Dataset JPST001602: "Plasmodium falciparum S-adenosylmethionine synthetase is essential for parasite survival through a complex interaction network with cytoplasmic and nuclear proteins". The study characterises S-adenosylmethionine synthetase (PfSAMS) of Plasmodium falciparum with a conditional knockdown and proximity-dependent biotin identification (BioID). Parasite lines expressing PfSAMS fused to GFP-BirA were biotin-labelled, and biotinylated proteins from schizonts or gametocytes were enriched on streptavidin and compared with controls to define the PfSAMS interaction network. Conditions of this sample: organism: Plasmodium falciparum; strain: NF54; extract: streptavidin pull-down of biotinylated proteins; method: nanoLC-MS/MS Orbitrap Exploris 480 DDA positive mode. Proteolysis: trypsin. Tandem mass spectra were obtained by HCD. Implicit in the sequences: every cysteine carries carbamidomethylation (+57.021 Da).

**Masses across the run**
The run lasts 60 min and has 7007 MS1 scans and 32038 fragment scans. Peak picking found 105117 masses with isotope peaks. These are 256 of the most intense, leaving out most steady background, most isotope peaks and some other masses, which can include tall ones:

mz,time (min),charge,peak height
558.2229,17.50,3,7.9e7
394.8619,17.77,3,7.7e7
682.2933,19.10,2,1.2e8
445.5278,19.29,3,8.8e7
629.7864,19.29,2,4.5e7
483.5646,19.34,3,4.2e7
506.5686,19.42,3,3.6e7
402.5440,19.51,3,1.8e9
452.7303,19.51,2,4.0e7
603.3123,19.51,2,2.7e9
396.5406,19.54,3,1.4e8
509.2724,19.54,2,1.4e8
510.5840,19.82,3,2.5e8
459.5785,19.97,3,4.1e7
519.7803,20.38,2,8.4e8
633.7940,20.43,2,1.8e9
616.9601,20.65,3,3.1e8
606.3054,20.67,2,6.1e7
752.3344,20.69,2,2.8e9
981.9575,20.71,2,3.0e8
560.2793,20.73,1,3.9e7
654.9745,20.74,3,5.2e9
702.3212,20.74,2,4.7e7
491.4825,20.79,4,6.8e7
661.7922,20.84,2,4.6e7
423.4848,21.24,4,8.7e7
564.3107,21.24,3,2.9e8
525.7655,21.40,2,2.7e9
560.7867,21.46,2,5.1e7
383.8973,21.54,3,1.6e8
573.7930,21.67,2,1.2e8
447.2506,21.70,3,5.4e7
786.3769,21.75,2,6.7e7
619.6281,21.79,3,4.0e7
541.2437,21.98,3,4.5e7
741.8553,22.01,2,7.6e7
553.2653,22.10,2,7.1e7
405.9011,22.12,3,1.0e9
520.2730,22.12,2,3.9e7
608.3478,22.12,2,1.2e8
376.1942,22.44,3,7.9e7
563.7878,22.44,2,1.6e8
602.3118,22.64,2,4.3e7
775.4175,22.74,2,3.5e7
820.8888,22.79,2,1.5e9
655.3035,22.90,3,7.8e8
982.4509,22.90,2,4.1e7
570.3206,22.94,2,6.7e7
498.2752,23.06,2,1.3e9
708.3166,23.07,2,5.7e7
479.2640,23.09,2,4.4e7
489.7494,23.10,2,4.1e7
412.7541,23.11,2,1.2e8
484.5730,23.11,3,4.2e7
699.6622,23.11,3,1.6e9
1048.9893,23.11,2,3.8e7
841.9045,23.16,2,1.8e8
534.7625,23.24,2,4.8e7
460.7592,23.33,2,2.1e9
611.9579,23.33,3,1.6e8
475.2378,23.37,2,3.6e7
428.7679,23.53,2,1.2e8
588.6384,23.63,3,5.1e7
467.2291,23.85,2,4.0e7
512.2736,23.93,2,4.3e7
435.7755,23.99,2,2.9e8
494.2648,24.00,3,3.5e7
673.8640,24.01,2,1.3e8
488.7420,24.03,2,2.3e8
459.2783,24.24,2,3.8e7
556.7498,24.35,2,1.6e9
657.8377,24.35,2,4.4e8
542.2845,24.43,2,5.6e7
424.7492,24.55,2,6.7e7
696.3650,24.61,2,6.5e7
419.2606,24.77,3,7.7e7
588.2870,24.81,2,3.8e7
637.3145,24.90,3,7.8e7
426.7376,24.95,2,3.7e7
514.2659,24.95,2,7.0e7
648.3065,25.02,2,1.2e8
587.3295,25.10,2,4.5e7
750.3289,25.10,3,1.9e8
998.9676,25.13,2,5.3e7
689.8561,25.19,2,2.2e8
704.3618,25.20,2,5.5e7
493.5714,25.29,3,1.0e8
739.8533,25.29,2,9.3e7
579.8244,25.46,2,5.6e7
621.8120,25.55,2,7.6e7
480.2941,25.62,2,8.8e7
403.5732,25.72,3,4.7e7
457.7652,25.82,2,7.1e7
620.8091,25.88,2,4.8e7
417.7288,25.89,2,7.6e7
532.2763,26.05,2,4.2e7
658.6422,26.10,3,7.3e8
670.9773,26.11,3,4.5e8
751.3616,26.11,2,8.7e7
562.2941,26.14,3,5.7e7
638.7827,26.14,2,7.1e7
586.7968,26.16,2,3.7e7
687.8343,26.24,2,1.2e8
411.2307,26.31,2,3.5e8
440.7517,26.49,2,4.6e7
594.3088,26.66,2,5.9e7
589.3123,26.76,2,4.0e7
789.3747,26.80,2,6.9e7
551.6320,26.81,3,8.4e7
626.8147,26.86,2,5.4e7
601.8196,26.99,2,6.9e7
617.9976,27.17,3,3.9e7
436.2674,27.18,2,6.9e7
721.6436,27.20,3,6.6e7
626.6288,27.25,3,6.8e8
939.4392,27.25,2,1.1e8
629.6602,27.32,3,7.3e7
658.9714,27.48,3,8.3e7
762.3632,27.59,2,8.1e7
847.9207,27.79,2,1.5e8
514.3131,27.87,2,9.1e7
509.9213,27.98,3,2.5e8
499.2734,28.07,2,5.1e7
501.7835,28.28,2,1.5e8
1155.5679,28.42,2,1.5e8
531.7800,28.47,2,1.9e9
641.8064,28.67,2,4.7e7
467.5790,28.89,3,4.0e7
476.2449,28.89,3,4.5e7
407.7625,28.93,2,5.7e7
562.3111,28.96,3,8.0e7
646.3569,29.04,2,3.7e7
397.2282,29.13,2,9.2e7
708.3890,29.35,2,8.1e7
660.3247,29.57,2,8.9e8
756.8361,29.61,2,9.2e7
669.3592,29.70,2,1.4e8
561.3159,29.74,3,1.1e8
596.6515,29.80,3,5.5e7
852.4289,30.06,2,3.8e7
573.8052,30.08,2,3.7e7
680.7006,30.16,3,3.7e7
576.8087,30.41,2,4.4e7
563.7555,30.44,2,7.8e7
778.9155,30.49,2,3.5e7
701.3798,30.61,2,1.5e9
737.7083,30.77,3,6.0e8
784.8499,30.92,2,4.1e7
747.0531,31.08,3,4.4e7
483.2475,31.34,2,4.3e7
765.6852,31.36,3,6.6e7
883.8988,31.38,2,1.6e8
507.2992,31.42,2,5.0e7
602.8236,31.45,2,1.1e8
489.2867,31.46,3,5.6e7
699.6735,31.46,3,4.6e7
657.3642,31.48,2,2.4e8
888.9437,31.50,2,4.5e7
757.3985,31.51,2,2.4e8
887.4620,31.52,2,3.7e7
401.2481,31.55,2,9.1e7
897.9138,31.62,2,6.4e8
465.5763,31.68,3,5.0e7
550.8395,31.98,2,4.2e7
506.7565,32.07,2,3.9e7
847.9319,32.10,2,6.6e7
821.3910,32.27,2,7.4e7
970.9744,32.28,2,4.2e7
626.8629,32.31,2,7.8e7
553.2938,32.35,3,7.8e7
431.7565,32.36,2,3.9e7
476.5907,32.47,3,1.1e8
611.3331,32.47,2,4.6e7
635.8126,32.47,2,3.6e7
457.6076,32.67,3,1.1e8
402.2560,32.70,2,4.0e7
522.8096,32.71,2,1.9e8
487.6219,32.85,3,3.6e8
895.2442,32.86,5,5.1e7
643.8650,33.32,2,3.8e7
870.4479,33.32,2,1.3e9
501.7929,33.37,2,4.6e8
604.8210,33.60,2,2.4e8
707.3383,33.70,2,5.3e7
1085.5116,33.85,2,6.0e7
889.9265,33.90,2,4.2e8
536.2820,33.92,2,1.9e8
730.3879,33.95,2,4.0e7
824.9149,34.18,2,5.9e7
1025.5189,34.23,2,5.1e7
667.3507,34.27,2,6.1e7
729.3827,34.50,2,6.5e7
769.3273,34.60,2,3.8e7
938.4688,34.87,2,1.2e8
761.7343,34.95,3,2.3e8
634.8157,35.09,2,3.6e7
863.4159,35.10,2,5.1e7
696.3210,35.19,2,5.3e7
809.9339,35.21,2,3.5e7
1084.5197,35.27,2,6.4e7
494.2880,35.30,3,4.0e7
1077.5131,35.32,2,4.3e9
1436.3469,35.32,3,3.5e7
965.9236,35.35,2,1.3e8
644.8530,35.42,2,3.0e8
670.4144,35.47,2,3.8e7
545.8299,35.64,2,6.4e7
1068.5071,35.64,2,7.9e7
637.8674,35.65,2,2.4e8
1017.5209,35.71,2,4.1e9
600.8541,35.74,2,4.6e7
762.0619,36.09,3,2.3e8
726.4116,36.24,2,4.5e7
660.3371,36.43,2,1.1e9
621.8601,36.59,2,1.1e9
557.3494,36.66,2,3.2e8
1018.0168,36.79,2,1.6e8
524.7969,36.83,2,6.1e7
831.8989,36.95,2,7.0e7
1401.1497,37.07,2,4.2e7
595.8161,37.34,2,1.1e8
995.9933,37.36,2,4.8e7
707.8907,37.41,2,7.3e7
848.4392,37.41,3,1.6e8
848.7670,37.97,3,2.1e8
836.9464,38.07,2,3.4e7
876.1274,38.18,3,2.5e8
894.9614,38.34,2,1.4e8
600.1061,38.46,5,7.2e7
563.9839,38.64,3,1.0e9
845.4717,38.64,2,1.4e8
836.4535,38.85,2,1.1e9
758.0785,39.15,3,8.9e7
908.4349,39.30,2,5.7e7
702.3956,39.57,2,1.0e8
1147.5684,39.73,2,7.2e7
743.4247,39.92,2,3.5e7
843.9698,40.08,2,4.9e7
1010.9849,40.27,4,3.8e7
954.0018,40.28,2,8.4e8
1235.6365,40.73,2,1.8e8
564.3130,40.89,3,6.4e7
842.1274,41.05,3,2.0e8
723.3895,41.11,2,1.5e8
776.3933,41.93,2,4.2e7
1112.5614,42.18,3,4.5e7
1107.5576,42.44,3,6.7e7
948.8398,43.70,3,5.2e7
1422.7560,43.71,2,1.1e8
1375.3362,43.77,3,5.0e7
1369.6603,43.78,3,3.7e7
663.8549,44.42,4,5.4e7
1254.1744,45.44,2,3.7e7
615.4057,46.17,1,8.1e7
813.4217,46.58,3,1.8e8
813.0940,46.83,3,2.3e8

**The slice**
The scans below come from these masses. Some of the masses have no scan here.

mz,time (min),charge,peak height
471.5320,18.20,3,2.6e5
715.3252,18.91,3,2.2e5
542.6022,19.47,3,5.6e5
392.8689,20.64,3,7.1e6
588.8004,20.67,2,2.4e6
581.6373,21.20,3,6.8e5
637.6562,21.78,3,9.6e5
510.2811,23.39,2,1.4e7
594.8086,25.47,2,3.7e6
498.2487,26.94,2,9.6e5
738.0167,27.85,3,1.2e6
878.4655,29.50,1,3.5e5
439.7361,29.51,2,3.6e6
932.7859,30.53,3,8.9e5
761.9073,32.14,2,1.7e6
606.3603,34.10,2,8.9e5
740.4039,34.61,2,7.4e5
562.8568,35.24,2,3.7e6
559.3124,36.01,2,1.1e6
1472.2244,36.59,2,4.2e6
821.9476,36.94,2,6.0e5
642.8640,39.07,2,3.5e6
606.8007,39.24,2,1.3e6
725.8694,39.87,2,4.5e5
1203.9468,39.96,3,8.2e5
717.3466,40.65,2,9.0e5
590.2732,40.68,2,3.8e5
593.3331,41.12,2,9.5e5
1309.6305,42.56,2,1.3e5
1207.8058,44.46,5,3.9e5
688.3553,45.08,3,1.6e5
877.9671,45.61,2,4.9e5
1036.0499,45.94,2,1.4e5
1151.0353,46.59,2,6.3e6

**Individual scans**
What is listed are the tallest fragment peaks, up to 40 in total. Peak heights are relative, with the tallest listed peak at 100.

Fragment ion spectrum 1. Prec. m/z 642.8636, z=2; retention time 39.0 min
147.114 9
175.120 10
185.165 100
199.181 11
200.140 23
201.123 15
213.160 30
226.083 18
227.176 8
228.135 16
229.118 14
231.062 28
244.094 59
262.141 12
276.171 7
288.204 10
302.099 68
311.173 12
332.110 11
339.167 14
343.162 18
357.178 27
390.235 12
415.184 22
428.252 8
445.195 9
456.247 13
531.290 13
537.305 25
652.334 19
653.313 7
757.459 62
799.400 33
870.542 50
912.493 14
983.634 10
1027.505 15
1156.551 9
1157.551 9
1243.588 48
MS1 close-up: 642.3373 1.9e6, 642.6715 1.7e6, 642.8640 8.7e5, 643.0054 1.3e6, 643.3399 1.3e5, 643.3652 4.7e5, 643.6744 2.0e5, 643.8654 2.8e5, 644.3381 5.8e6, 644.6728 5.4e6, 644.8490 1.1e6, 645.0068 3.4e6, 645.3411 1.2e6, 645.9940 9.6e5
Fragment assignments: {"y1": 175.120, "y2": 288.204, "y4": 531.290, "y6": 757.459, "y7": 870.542, "y8": 983.634, "b2": 231.062, "b3": 302.099, "b4": 415.184, "int. LNE-18": 339.167, "int. LNE": 357.178}
Possible sequences:
- DDALIILNEIR - high
Further peaks fit a co-eluting peptide: IVENILSEDIFDFKDK/3 at m/z 642.34, with y1 147.114, b2 213.160, y2 262.141, y3 390.235, b4 456.247, y4 537.305, y5 652.334, y6 799.400, y9 1156.551, y10 1243.588

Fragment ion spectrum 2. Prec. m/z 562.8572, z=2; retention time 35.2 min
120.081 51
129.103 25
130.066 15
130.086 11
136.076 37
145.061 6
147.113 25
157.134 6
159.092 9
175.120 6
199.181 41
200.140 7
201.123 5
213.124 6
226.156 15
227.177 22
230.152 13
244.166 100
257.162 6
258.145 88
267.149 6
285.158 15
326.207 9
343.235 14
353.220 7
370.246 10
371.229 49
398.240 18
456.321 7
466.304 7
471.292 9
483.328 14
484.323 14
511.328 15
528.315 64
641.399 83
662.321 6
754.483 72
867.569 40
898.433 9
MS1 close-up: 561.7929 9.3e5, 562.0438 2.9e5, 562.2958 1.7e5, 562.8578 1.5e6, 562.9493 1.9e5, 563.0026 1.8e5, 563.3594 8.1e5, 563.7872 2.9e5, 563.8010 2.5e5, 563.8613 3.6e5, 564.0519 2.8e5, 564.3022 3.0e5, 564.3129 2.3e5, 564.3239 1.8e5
Fragment assignments: {"y1": 147.113, "y2": 244.166, "y5": 471.292, "y6": 528.315, "y7": 641.399, "y8": 754.483, "y9": 867.569, "b2": 145.061, "b3": 258.145, "b4": 371.229, "y1-18": 129.103, "y1-17": 130.086, "y2-18": 226.156, "b4-18": 353.220, "b5-18": 466.304, "a3": 230.152, "a4": 343.235, "int. II-28": 199.181, "int. II": 227.177, "int. LGGG": 285.158}
Possible sequences:
- SGIIILGGGLPK - high

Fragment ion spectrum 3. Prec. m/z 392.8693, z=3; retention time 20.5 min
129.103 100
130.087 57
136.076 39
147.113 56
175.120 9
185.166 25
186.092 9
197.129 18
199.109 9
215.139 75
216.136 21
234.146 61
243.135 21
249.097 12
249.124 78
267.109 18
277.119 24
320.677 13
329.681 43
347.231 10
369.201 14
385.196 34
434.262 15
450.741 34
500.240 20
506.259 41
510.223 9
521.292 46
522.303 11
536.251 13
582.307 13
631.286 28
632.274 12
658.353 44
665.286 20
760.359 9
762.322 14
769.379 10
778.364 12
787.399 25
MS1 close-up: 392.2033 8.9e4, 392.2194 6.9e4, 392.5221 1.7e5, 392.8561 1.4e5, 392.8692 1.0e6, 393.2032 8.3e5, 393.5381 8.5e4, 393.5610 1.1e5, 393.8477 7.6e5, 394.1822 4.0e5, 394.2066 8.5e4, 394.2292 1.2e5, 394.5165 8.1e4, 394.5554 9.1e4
Fragment assignments: {"y1": 147.113, "y2": 234.146, "y3": 347.231, "y4": 434.262, "y5": 521.292, "y6": 658.353, "y6(2+)": 329.681, "y7": 787.399, "y8(2+)": 450.741, "b2": 277.119, "y1-18": 129.103, "y1-17": 130.087, "y2-18": 216.136, "y6-18(2+)": 320.677, "y7-18": 769.379, "y7-18(2+)": 385.196, "y9-18(2+)": 506.259, "a2": 249.124, "int. EL-28": 215.139, "int. EL": 243.135, "int. EH-18": 249.097, "int. EH": 267.109}
Possible sequences:
- FELEHSSISK - high

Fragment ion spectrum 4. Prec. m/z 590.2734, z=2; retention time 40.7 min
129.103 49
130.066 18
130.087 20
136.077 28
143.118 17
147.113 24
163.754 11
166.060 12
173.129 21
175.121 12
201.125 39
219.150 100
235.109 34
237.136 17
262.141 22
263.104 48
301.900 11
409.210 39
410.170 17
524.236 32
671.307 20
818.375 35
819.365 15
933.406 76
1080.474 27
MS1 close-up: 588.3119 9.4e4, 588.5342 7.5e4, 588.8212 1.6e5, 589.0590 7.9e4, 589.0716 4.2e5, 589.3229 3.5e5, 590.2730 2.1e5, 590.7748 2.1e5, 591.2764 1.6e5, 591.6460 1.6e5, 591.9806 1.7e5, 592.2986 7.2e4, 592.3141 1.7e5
Fragment assignments: {"y1": 147.113, "y2": 262.141, "y3": 409.210, "y4": 524.236, "y5": 671.307, "y6": 818.375, "y7": 933.406, "y8": 1080.474, "y1-18": 129.103, "y1-17": 130.087, "a2": 219.150, "int. FD-28": 235.109, "int. FD": 263.104, "int. FDF": 410.170}
Possible sequences:
- VFDFFDFDK - high

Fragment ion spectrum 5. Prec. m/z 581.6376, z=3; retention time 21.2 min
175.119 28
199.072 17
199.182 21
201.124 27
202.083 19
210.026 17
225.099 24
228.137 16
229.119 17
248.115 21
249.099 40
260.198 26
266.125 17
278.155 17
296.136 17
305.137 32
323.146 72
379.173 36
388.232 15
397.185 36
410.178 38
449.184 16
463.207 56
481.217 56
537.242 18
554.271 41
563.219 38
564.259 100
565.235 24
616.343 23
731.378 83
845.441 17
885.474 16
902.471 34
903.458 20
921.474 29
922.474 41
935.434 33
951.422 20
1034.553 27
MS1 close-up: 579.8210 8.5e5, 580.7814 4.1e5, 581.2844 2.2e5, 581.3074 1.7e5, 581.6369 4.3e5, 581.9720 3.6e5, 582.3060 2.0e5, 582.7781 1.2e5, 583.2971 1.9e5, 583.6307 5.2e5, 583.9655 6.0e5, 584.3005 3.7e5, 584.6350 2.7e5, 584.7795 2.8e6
Fragment assignments: {"y2": 260.198, "y7": 845.441, "y8": 902.471, "b2": 229.119, "a2": 201.124}
Possible sequences:
- LDKELNQGNEDNIIK - fairly high

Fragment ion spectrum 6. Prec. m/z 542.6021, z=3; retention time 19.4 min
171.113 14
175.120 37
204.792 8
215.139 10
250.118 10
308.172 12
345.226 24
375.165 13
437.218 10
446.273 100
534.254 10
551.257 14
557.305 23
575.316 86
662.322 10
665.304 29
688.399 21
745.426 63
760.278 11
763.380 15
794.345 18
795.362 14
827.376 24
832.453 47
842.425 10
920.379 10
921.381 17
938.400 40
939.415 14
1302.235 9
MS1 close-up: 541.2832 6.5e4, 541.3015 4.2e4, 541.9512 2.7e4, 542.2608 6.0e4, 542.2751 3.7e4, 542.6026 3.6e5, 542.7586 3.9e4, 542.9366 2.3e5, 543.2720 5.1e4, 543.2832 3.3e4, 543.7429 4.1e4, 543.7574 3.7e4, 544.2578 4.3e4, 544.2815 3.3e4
Fragment assignments: {"y1": 175.120, "y3": 345.226, "y4": 446.273, "y5": 575.316, "y6": 688.399, "y7": 745.426, "y8": 832.453, "b2": 171.113, "b3": 308.172, "b4": 437.218, "b5": 551.257, "b6": 665.304, "b7": 794.345, "b9": 938.400, "y5-18": 557.305, "b9-18": 920.379, "b9-17": 921.381}
Possible sequences:
- GLHENNESGLETAVR - high

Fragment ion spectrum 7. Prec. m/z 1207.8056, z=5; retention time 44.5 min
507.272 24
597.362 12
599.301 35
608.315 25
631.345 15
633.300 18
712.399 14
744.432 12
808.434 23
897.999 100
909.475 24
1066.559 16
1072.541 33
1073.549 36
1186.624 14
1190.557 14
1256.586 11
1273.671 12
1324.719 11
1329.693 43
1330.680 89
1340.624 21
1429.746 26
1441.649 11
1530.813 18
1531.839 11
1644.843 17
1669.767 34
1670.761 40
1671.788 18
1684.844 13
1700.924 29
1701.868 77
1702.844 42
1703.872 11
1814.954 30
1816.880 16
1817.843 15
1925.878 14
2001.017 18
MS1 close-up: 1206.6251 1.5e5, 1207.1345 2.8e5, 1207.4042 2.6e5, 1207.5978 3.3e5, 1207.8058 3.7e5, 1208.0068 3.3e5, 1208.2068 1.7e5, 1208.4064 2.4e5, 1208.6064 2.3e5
Fragment assignments: -
Possible sequences: unidentified

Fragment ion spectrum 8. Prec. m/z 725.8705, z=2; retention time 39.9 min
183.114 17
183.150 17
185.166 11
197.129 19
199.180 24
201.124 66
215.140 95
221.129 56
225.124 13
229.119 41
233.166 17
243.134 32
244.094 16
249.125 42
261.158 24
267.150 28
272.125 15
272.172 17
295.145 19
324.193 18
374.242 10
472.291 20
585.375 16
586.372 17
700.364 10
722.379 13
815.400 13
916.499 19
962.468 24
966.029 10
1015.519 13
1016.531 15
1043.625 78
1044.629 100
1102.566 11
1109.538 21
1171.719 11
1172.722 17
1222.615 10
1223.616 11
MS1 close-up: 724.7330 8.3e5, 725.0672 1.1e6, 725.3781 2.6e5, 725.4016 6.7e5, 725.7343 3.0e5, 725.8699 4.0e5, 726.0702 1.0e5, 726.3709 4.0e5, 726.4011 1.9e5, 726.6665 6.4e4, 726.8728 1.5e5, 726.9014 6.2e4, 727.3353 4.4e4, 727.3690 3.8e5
Fragment assignments: {"y2": 261.158, "y3": 374.242, "y5": 700.364, "y6": 815.400, "y7": 962.468, "y8": 1109.538, "y9": 1222.615, "b2": 229.119, "b3-18": 324.193, "a2": 201.124, "y9+i": 1223.616}
Possible sequences:
- EVLFFDYYLNK - high
Further peaks fit a co-eluting peptide: ELVGDMNELKPTFLITVPR/3 at m/z 724.73, with b2 243.134, y2 272.172, y4 472.291, y5 585.375, y9 1043.625, y10 1171.719

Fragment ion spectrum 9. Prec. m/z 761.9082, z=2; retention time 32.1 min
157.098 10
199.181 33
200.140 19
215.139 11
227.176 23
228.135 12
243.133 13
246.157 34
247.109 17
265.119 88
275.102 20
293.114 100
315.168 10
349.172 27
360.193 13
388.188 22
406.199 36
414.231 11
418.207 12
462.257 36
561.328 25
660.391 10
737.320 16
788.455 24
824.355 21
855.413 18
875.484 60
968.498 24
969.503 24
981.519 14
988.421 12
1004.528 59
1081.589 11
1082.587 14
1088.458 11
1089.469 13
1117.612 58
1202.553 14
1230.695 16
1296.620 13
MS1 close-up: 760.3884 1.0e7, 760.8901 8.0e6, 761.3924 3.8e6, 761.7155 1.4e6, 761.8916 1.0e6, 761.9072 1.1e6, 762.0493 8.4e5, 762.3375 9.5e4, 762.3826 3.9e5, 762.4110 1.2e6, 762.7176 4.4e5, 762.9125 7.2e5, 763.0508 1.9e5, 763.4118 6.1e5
Fragment assignments: {"y3": 349.172, "y4": 462.257, "y5": 561.328, "y6": 660.391, "y8": 788.455, "y9": 875.484, "y10": 1004.528, "y11": 1117.612, "y12": 1230.695, "b2": 293.114, "b3": 406.199, "b2-18": 275.102, "b3-18": 388.188, "a2": 265.119, "int. IL-28": 199.181, "int. LE-28": 215.139, "int. IL": 227.176, "int. GAV": 228.135, "int. LE": 243.133, "int. SGAV": 315.168}
Possible sequences:
- EYILESGAVVLSDK - high

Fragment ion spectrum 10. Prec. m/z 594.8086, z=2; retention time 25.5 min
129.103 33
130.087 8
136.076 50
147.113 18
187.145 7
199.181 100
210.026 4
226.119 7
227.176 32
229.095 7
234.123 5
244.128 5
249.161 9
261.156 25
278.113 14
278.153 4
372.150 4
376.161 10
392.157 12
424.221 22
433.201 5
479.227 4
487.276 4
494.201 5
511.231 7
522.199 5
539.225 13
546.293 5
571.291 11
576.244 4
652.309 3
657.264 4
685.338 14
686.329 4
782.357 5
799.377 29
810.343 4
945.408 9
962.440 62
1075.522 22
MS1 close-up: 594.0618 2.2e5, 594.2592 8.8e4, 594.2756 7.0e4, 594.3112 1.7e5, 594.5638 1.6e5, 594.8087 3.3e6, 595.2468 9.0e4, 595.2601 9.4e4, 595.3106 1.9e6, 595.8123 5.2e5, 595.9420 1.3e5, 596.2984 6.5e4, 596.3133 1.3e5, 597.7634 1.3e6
Fragment assignments: {"y1": 147.113, "y2": 261.156, "y3": 424.221, "y4": 571.291, "y5": 685.338, "y6": 799.377, "y7": 962.440, "y8": 1075.522, "b2": 227.176, "y1-18": 129.103, "y1-17": 130.087, "y2-17": 244.128, "y6-17": 782.357, "y7-17": 945.408, "a2": 199.181, "int. NN": 229.095, "int. YN": 278.113, "int. NNF": 376.161, "int. YNN": 392.157, "int. YNNF": 539.225, "Imm-Y": 136.076}
Possible sequences:
- ILYNNFYNK - high

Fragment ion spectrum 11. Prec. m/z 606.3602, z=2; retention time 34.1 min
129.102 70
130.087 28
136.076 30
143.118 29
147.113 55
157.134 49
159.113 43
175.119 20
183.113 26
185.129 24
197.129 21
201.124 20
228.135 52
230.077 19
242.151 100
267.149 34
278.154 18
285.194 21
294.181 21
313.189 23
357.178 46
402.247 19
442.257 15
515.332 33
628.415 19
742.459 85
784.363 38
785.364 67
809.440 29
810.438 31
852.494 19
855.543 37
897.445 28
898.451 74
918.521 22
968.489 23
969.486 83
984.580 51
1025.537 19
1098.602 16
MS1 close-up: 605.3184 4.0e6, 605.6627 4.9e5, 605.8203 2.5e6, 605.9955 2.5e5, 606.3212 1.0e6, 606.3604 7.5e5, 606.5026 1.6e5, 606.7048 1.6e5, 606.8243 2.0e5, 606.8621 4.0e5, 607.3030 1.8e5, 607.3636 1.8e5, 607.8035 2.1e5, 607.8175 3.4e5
Fragment assignments: {"y1": 175.119, "y3": 402.247, "y4": 515.332, "y5": 628.415, "y6": 742.459, "y7": 855.543, "y8": 984.580, "b2": 228.135, "b3": 357.178}
Possible sequences:
- LNEINILLNR - high

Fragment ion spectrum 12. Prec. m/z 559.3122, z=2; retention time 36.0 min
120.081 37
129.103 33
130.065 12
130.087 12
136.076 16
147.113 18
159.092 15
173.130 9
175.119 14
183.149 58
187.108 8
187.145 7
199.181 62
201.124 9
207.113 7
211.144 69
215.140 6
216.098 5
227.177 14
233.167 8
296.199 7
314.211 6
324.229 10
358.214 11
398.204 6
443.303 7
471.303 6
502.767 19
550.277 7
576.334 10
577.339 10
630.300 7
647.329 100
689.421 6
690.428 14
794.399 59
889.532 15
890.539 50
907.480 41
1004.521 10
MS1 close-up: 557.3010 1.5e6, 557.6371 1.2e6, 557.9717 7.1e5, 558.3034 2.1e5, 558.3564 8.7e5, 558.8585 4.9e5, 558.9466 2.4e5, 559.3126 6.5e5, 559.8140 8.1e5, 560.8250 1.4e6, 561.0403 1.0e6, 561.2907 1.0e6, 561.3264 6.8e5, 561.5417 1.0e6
Fragment assignments: {"y1": 175.119, "y4": 550.277, "y5": 647.329, "y6": 794.399, "y7": 907.480, "y8": 1004.521, "y8(2+)": 502.767, "b2": 211.144, "b3": 324.229, "b4": 471.303, "y5-17": 630.300, "a2": 183.149, "a4": 443.303, "int. PLF": 358.214, "Imm-F": 120.081}
Possible sequences:
- LPLFPNFNR - high
Further peaks fit a co-eluting peptide: IISIISQLTK/2 at m/z 558.36, with y1 147.113, b2 227.177, b3 314.211, y5 576.334, y6 689.421, y8 889.532

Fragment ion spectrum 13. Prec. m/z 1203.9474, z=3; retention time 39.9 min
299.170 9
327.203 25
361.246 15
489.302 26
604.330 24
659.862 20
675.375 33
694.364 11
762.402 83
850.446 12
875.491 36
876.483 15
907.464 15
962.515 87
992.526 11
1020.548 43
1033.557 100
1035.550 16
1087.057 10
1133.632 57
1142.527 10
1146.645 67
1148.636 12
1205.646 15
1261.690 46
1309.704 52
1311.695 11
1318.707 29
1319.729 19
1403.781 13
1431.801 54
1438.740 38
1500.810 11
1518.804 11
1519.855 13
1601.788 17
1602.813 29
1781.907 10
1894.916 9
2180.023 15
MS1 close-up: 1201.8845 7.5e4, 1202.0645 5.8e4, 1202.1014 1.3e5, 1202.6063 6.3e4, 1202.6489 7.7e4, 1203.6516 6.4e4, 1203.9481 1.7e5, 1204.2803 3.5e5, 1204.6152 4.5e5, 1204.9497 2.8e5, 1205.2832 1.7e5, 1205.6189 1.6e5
Fragment assignments: {"y3": 361.246, "y4": 489.302, "y5": 604.330, "y6": 675.375, "y7": 762.402, "y8": 875.491, "y9": 962.515, "y10": 1033.557, "y11": 1146.645, "y12": 1309.704, "y13": 1438.740, "y14": 1601.788, "b3": 327.203, "b8": 850.446, "b9": 907.464, "b10": 1020.548, "b11": 1133.632, "b12": 1261.690, "b13": 1318.707, "b13(2+)": 659.862, "b14": 1431.801, "b15": 1518.804, "b15-18": 1500.810, "int. IQG": 299.170}
Possible sequences:
- VQVLEGHSGIIQGISFDNNYEYLASLSADQTLK - high

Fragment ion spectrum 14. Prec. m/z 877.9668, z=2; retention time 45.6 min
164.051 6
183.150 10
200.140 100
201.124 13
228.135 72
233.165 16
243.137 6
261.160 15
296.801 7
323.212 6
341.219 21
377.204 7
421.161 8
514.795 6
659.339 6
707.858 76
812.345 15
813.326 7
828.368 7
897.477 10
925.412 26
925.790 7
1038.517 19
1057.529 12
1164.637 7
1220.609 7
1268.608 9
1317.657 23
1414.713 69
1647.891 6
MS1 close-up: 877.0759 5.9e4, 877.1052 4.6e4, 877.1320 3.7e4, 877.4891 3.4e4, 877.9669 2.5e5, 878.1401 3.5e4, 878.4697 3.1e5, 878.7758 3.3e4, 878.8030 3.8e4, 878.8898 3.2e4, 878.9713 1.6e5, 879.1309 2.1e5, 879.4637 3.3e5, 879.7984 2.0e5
Fragment assignments: {"y3": 377.204, "y8": 1057.529, "y9": 1220.609, "y10": 1317.657, "y10(2+)": 659.339, "y11": 1414.713, "y11(2+)": 707.858, "b2": 228.135, "b3": 341.219, "b3-18": 323.212, "a2": 200.140, "int. FL-28": 233.165, "int. FL": 261.160, "int. PPYCFF": 812.345}
Possible sequences:
- NILPPYCFFLLTEK - fairly high

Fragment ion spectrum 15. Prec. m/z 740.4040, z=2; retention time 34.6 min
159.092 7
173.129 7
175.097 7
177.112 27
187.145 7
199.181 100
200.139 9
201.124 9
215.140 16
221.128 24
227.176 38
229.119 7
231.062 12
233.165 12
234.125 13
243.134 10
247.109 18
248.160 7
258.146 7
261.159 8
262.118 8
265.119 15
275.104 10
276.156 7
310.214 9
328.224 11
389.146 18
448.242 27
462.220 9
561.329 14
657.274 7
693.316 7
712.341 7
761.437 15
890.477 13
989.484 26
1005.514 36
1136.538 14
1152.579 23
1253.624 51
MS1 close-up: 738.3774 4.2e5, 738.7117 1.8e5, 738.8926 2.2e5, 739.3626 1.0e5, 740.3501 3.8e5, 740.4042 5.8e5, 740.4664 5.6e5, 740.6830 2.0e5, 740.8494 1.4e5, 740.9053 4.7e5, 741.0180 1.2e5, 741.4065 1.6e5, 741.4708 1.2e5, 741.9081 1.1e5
Fragment assignments: {"y2": 276.156, "y4": 448.242, "y5": 561.329, "y7": 761.437, "y8": 890.477, "y9": 1005.514, "y10": 1152.579, "y11": 1253.624, "b2": 227.176, "b3": 328.224, "y2-18": 258.146, "b3-18": 310.214, "a2": 199.181, "int. SL-28": 173.129, "int. IT-28": 187.145, "int. SL": 201.124, "int. IT": 215.140}
Possible sequences:
- IITFDESLITAEK - high

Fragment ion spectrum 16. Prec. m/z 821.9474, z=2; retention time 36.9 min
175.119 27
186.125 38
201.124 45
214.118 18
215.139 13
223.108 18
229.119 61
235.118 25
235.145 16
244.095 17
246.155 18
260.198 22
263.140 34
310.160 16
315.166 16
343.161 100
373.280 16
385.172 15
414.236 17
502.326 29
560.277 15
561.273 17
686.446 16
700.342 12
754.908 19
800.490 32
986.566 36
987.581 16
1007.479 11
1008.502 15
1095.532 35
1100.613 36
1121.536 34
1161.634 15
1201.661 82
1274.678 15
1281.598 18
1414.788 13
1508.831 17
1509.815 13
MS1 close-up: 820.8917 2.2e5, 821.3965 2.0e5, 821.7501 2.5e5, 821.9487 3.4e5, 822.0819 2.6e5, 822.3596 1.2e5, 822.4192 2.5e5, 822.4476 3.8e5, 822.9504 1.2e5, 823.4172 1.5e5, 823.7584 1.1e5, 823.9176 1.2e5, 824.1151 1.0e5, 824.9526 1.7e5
Fragment assignments: {"y2": 260.198, "y3": 373.280, "y4": 502.326, "y6": 686.446, "y7": 800.490, "y8": 986.566, "y9": 1100.613, "y10": 1201.661, "b2": 229.119, "b3": 343.161, "a2": 201.124, "a3": 315.166, "int. NV-28": 186.125, "int. NV": 214.118, "int. EN": 244.095}
Possible sequences:
- VENVTNWNAIEILK - high

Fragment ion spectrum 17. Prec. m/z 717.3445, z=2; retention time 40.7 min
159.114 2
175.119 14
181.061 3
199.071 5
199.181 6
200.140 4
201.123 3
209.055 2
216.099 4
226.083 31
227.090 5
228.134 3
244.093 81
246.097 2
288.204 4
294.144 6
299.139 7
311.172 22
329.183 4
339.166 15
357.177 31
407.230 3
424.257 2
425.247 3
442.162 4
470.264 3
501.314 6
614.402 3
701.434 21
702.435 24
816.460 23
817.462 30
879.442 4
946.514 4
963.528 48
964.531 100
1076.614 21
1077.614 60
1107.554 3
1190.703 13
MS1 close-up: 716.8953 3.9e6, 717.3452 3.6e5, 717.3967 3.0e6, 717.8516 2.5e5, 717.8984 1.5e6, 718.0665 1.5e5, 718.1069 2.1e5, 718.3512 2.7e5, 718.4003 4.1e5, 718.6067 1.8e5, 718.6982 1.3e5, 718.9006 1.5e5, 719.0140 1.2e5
Fragment assignments: {"y7": 879.442, "y9": 1107.554, "b3": 442.162, "a2": 299.139}
Possible sequences:
- YYDILNMLTCK - fairly high
Further peaks fit a co-eluting peptide: ENIIFDSINVLR/2 at m/z 716.90, with y1 175.119, b2 244.093, y2 288.204, b3 357.177, b4 470.264, y4 501.314, y5 614.402, y6 701.434, y7 816.460, y8 963.528, y9 1076.614

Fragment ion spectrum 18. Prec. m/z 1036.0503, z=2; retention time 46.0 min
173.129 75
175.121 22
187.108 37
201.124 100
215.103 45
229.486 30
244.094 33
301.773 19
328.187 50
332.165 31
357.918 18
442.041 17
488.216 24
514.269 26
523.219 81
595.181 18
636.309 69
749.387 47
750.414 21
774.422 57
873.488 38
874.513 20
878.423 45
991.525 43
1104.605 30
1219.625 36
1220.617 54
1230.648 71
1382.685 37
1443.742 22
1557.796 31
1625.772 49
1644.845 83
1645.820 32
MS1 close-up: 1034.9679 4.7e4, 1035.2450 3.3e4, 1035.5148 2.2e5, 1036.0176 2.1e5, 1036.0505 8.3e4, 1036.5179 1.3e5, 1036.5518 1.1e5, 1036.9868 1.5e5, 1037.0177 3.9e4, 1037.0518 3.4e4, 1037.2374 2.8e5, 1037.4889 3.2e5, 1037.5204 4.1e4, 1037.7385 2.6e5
Fragment assignments: {"y1": 175.121, "y6": 774.422, "y7": 873.488, "y10": 1230.648, "y12": 1443.742, "y13": 1557.796, "y14": 1644.845, "b2": 215.103, "b3": 328.187, "a2": 187.108, "int. DIVW": 514.269}
Possible sequences:
- DVIVSNNVEDIVWQAITR - high
Further peaks fit a co-eluting peptide: SIMLNEYDLLEILSCEK/2 at m/z 1035.51, with b2 201.124, b3 332.165, y4 523.219, y6 749.387, y7 878.423, y9 1104.605, y10 1219.625, y11 1382.685, y13 1625.772

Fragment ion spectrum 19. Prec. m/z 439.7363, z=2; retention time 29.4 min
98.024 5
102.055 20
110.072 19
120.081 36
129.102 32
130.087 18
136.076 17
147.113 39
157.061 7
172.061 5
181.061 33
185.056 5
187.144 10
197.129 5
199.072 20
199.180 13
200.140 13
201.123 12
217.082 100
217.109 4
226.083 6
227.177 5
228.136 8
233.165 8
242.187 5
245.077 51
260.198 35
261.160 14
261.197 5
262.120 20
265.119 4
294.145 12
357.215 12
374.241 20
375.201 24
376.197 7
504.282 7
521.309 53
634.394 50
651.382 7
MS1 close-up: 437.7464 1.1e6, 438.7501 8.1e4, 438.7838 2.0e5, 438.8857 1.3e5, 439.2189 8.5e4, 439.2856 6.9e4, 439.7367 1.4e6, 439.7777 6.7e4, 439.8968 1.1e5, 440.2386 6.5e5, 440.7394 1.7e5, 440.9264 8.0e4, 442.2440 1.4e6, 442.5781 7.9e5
Fragment assignments: {"y1": 147.113, "y2": 260.198, "y3": 374.241, "y4": 521.309, "y4(2+)": 261.160, "y5": 634.394, "b2": 245.077, "y1-18": 129.102, "y1-17": 130.087, "y2-18": 242.187, "y3-17": 357.215, "y4-17": 504.282, "a2": 217.082, "int. NL-28": 200.140, "int. NL": 228.136, "int. FN": 262.120, "int. LFN": 375.201, "Imm-E": 102.055, "Imm-F": 120.081}
Possible sequences:
- DELFNLK - high

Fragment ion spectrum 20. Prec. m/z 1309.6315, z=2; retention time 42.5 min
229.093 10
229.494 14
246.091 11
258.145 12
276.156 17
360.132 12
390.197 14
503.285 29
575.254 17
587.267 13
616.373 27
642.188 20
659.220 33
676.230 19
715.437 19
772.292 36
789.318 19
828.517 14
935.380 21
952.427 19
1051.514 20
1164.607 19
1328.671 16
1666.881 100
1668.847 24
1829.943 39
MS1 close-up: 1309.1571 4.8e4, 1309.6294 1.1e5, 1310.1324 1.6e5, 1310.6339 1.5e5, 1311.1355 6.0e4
Fragment assignments: {"y2": 276.156, "y3": 390.197, "y4": 503.285, "y5": 616.373, "y6": 715.437, "y7": 828.517, "y14": 1666.881, "y15": 1829.943, "b6": 676.230, "b7": 789.318, "y2-18": 258.145, "b6-17": 659.220, "b7-17": 772.292, "int. NN": 229.093, "int. MN": 246.091, "int. MNN": 360.132}
Possible sequences:
- SDMNNNIYPNTFDTYLVILNEK - fairly high

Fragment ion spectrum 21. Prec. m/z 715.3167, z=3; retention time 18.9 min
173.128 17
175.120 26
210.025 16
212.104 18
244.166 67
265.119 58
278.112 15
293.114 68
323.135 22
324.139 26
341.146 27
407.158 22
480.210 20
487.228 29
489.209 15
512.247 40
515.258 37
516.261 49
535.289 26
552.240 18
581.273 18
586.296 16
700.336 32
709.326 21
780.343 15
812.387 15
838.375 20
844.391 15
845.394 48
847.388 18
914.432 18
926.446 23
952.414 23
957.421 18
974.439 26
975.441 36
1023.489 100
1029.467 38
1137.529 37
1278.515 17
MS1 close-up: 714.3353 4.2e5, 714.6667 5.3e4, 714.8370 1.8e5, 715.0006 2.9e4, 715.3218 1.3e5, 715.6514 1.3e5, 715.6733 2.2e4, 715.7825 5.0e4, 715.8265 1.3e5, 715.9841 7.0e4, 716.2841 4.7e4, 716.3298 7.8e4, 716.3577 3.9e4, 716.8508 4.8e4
Fragment assignments: {"y1": 175.120, "y4": 581.273, "y5": 709.326, "y6": 838.375, "y7": 952.414, "b4": 487.228, "b5": 586.296, "b6": 700.336, "b8": 914.432, "b9": 1029.467, "int. YNE": 407.158}
Possible sequences:
- RTDNVNVDDYNEQNYER - high

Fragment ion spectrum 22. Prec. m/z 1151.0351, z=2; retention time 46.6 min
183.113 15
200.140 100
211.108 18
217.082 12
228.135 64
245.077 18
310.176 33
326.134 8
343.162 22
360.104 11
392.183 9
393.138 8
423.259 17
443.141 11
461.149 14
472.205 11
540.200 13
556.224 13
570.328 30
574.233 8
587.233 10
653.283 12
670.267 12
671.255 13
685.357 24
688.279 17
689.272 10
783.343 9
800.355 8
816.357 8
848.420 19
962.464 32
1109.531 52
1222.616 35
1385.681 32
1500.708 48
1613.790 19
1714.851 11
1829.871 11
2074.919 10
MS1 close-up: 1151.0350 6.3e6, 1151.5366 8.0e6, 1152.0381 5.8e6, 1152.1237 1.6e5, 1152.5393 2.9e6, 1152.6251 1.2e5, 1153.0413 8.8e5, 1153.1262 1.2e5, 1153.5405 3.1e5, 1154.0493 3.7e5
Fragment assignments: {"y2": 310.176, "y3": 423.259, "y4": 570.328, "y5": 685.357, "y6": 848.420, "y7": 962.464, "y8": 1109.531, "y9": 1222.616, "y10": 1385.681, "y11": 1500.708, "y12": 1613.790, "y13": 1714.851, "y14": 1829.871, "b2": 228.135, "b3": 343.162, "b4": 472.205, "b5": 587.233, "b6": 688.279, "b2-17": 211.108, "b3-17": 326.134, "b6-18": 670.267, "b6-17": 671.255, "a2": 200.140, "int. DT": 217.082, "int. DE": 245.077, "int. DED": 360.104, "int. LDY": 392.183, "int. NYD": 393.138, "int. DEDT": 461.149}
Possible sequences:
- NLDEDTLDYLFNYDFLYK - high

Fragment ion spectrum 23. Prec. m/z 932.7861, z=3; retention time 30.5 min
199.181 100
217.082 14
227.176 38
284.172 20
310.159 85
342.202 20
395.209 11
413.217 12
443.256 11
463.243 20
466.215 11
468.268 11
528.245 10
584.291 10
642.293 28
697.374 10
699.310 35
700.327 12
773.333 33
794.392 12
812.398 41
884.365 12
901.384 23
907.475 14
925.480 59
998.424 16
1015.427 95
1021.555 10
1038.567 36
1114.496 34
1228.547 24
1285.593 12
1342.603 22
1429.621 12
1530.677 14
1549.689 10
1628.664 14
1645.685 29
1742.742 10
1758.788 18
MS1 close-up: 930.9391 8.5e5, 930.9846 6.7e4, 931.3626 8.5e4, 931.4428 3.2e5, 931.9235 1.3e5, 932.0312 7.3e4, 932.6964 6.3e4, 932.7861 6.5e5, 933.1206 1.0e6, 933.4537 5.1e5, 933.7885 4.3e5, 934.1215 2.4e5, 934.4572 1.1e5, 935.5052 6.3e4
Fragment assignments: {"y2": 284.172, "y3": 413.217, "y4": 528.245, "y5": 642.293, "y6": 773.333, "y7": 901.384, "y8": 1015.427, "y9": 1114.496, "y10": 1228.547, "y11": 1342.603, "y12": 1429.621, "y13": 1530.677, "y14": 1645.685, "y15": 1758.788, "y20(2+)": 1285.593, "b2": 227.176, "b3": 342.202, "b4": 443.256, "b6": 925.480, "b6(2+)": 463.243, "b7": 1038.567, "y3-18": 395.209, "y7-17": 884.365, "y8-17": 998.424, "y14-17": 1628.664, "b6-18": 907.475, "b7-17": 1021.555, "a2": 199.181, "int. DT": 217.082, "int. K[Biotin]I": 468.268, "int. TQK[Biotin]": 584.291, "int. TQK[Biotin]I": 697.374}
Possible sequences:
- IIDTQK[Biotin]IIDTSNNVNQMNDEHK - fairly high

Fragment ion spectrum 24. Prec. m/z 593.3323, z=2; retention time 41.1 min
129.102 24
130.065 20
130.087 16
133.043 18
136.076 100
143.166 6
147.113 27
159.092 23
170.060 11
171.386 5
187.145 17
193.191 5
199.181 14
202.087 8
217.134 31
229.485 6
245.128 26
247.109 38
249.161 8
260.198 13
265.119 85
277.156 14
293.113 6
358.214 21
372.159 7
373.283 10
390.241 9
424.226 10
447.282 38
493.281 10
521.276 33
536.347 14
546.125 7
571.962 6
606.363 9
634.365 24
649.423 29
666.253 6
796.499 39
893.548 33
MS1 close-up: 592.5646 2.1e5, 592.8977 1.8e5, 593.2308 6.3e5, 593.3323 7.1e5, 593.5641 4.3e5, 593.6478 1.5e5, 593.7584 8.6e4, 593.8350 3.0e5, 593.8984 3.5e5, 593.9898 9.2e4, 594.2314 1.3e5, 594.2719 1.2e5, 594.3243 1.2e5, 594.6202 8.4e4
Fragment assignments: {"y1": 147.113, "y2": 260.198, "y3": 373.283, "y4": 536.347, "y5": 649.423, "y6": 796.499, "y7": 893.548, "y7(2+)": 447.282, "b2": 293.113, "y1-18": 129.102, "y1-17": 130.087, "y6-17(2+)": 390.241, "b3-18": 372.159, "a2": 265.119, "int. PF-28": 217.134, "int. PF": 245.128, "int. LY-28": 249.161, "int. LY": 277.156, "int. PFL": 358.214, "int. FLY": 424.226, "int. YPFL": 521.276, "int. PFLYI": 634.365, "Imm-Y": 136.076}
Possible sequences:
- EYPFLYILK - high

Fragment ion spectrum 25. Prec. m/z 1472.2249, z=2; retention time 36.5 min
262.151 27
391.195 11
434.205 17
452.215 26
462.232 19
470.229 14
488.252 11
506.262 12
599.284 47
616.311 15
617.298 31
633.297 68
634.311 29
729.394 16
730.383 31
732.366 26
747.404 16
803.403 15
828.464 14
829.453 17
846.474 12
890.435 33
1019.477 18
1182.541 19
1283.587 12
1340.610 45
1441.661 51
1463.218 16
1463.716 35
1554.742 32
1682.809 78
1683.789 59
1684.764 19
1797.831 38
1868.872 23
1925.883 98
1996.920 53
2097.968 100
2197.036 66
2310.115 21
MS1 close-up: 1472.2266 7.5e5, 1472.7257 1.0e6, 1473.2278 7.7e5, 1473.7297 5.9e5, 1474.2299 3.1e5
Fragment assignments: -
Possible sequences: no peptide assigned

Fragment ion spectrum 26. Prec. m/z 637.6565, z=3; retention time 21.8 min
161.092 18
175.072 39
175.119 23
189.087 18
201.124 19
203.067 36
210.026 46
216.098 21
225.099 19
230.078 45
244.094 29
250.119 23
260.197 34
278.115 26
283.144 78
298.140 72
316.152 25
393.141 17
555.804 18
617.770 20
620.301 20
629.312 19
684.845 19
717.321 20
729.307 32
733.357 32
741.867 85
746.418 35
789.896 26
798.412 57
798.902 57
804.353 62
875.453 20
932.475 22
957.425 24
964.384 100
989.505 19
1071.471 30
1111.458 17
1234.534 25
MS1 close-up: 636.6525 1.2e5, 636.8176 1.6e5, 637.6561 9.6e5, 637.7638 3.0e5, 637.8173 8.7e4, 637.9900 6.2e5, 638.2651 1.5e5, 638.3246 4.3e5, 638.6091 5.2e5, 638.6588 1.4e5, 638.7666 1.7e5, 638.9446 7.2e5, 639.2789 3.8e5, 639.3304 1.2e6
Fragment assignments: {"y2": 260.197, "y9(2+)": 555.804, "y11(2+)": 684.845, "y12(2+)": 741.867, "y13(2+)": 798.412, "b2": 203.067, "b3": 316.152, "y12-17(2+)": 733.357, "y13-17(2+)": 789.896, "b3-18": 298.140, "a2": 175.072}
Possible sequences:
- DSLLNEENEHKVNELK - fairly high

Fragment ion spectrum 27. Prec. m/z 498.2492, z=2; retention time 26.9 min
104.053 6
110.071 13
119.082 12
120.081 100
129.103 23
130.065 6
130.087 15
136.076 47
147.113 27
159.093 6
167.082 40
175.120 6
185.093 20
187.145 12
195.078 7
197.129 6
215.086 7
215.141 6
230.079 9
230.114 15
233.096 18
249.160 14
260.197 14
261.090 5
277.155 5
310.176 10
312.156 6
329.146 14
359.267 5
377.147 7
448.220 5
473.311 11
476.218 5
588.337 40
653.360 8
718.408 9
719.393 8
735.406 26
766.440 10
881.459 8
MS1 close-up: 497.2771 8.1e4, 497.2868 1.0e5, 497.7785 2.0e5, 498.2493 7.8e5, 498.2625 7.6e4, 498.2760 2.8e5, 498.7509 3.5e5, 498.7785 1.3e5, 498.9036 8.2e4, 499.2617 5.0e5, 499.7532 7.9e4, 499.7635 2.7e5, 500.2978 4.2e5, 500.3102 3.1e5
Fragment assignments: {"y1": 147.113, "y2": 260.197, "y3": 359.267, "y4": 473.311, "y5": 588.337, "y6": 735.406, "b2": 261.090, "y1-18": 129.103, "y1-17": 130.087, "a2": 233.096, "int. N[Deamidated]N": 230.079, "int. N[Deamidated]NV": 329.146, "int. FN[Deamidated]N": 377.147, "int. FN[Deamidated]NV": 476.218, "Imm-M": 104.053, "Imm-F": 120.081}
Possible sequences:
- EMFN[Deamidated]NVLK - fairly high
- EMFNN[Deamidated]VLK - very low
The peaks do not settle the modification site.

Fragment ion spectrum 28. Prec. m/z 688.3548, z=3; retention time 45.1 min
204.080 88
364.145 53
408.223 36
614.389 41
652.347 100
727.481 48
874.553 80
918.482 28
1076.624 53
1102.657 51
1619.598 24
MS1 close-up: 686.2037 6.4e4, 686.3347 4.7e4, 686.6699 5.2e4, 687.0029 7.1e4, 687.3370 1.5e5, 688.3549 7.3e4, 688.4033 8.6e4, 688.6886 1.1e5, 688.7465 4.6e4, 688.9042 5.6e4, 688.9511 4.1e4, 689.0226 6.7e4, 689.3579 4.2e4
Fragment assignments: {"y3": 408.223, "y5": 652.347, "y9": 1076.624, "b7(2+)": 364.145, "a2": 204.080}
Possible sequences:
- CASGDVHFLPLTLPFFNK - low

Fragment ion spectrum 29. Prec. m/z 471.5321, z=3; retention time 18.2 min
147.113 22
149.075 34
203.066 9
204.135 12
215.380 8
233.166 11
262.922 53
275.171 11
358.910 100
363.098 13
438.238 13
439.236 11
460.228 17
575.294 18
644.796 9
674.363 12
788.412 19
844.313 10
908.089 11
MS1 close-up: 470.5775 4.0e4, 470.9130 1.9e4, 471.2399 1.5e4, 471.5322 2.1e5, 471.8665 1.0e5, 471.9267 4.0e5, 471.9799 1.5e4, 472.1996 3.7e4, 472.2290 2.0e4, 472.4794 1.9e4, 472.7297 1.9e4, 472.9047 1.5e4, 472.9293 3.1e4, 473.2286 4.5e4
Fragment assignments: {"y1": 147.113, "y2": 204.135, "y3": 275.171, "y4": 438.238, "y5": 575.294, "y6": 674.363, "y7": 788.412, "y8(2+)": 460.228, "int. CSD": 363.098}
Possible sequences:
- MCSDMNVHYAGK - high

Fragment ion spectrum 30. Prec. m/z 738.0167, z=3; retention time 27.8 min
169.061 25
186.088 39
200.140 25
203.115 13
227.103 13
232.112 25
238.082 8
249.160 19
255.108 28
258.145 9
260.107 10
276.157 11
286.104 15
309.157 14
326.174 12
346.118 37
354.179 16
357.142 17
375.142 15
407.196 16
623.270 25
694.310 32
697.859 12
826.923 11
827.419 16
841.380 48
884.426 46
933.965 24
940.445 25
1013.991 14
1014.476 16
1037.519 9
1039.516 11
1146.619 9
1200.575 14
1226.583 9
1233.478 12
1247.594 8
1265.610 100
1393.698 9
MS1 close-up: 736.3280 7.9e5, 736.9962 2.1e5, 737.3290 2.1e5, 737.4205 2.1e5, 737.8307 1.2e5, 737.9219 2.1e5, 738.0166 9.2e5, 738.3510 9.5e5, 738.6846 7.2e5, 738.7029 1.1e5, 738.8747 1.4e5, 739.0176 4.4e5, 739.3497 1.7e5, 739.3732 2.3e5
Fragment assignments: {"y2": 276.157, "y3": 407.196, "y5": 623.270, "y6": 694.310, "y7": 841.380, "y8": 940.445, "y9": 1039.516, "y11": 1265.610, "y12": 1393.698, "y15(2+)": 826.923, "y16(2+)": 884.426, "y17(2+)": 933.965, "y18(2+)": 1013.991, "b2": 186.088, "b3": 346.118, "y2-18": 258.145, "y4-17(2+)": 260.107, "y11-18": 1247.594, "b2-17": 169.061, "int. AK": 200.140, "int. PE": 227.103, "int. PEV": 326.174, "y15(2+)+i": 827.419}
Possible sequences:
- ANCVDSTAKPEVVFASEMEK - high

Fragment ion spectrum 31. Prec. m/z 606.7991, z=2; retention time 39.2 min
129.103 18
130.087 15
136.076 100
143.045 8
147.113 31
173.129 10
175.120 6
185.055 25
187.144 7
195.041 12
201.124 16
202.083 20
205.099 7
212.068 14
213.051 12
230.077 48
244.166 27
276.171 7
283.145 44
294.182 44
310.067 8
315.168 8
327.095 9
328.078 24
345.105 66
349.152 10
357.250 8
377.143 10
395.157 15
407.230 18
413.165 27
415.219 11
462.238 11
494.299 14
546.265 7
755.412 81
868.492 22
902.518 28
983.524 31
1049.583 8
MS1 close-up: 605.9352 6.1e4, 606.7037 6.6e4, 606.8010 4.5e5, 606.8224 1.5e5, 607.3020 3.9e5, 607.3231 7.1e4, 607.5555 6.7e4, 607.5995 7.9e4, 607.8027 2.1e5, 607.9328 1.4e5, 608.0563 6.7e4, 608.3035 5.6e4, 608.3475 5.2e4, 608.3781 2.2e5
Fragment assignments: {"y1": 147.113, "y2": 294.182, "y4": 494.299, "y6": 755.412, "y7": 868.492, "y8": 983.524, "b2": 230.077, "b3": 345.105, "y1-18": 129.103, "y1-17": 130.087, "y2-18": 276.171, "b2-18": 212.068, "b2-17": 213.051, "b3-18": 327.095, "b3-17": 328.078, "a2": 202.083, "int. SL-28": 173.129, "int. SL": 201.124, "int. NSL": 315.168, "int. FNS": 349.152, "int. LFNS": 462.238}
Possible sequences:
- DNDLFNSLFK - high

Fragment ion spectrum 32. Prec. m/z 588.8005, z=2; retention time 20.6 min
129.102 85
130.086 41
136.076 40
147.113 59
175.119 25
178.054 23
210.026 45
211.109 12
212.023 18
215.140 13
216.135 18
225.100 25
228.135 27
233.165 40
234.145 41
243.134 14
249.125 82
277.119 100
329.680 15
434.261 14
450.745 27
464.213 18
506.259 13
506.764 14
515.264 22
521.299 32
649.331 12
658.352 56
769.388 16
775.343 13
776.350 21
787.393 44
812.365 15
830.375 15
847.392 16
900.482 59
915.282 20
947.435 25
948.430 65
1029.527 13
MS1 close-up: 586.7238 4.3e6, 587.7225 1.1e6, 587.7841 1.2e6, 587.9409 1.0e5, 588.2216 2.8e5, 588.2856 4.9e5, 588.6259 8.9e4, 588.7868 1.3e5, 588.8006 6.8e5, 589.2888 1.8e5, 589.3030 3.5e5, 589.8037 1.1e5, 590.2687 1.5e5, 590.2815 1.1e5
The same neutral mass as scan 3, at another charge and at about the same time. Recurring here: that scan's y1, y2, y4, y5, y6, y6(2+), y7 and y8(2+).
Fragment assignments: {"y1": 147.113, "y2": 234.145, "y4": 434.261, "y5": 521.299, "y6": 658.352, "y6(2+)": 329.680, "y7": 787.393, "y8": 900.482, "y8(2+)": 450.745, "y9": 1029.527, "y9(2+)": 515.264, "b2": 277.119, "b7": 830.375, "y1-18": 129.102, "y1-17": 130.086, "y2-18": 216.135, "y7-18": 769.388, "y9-18(2+)": 506.259, "b7-18": 812.365, "a2": 249.125, "int. EL-28": 215.140, "int. HS": 225.100, "int. EL": 243.134, "y9-18(2+)+i": 506.764}
Possible sequences:
- FELEHSSISK - high

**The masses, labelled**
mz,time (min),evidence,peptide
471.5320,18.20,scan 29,MCSDMNVHYAGK
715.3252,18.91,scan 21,RTDNVNVDDYNEQNYER
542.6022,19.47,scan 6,GLHENNESGLETAVR
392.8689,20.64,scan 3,FELEHSSISK
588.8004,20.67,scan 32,FELEHSSISK
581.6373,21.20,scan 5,LDKELNQGNEDNIIK
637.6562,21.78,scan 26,DSLLNEENEHKVNELK
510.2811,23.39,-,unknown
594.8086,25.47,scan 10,ILYNNFYNK
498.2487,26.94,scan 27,EMFN[Deamidated]NVLK (site uncertain)
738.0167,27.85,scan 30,ANCVDSTAKPEVVFASEMEK
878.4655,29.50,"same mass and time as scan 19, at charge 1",DELFNLK
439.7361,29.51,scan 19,DELFNLK
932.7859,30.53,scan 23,IIDTQK[Biotin]IIDTSNNVNQMNDEHK
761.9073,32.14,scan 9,EYILESGAVVLSDK
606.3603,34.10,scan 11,LNEINILLNR
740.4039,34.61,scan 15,IITFDESLITAEK
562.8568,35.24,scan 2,SGIIILGGGLPK
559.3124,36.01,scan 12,LPLFPNFNR
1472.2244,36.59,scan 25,unknown
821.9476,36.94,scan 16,VENVTNWNAIEILK
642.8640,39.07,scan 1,DDALIILNEIR
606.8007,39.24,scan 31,DNDLFNSLFK
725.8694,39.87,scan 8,EVLFFDYYLNK
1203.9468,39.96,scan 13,VQVLEGHSGIIQGISFDNNYEYLASLSADQTLK
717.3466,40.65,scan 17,YYDILNMLTCK
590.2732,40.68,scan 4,VFDFFDFDK
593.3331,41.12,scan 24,EYPFLYILK
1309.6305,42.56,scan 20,SDMNNNIYPNTFDTYLVILNEK
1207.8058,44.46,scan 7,unknown
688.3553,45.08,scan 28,CASGDVHFLPLTLPFFNK (uncertain)
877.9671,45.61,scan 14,NILPPYCFFLLTEK
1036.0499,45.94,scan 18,DVIVSNNVEDIVWQAITR
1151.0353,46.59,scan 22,NLDEDTLDYLFNYDFLYK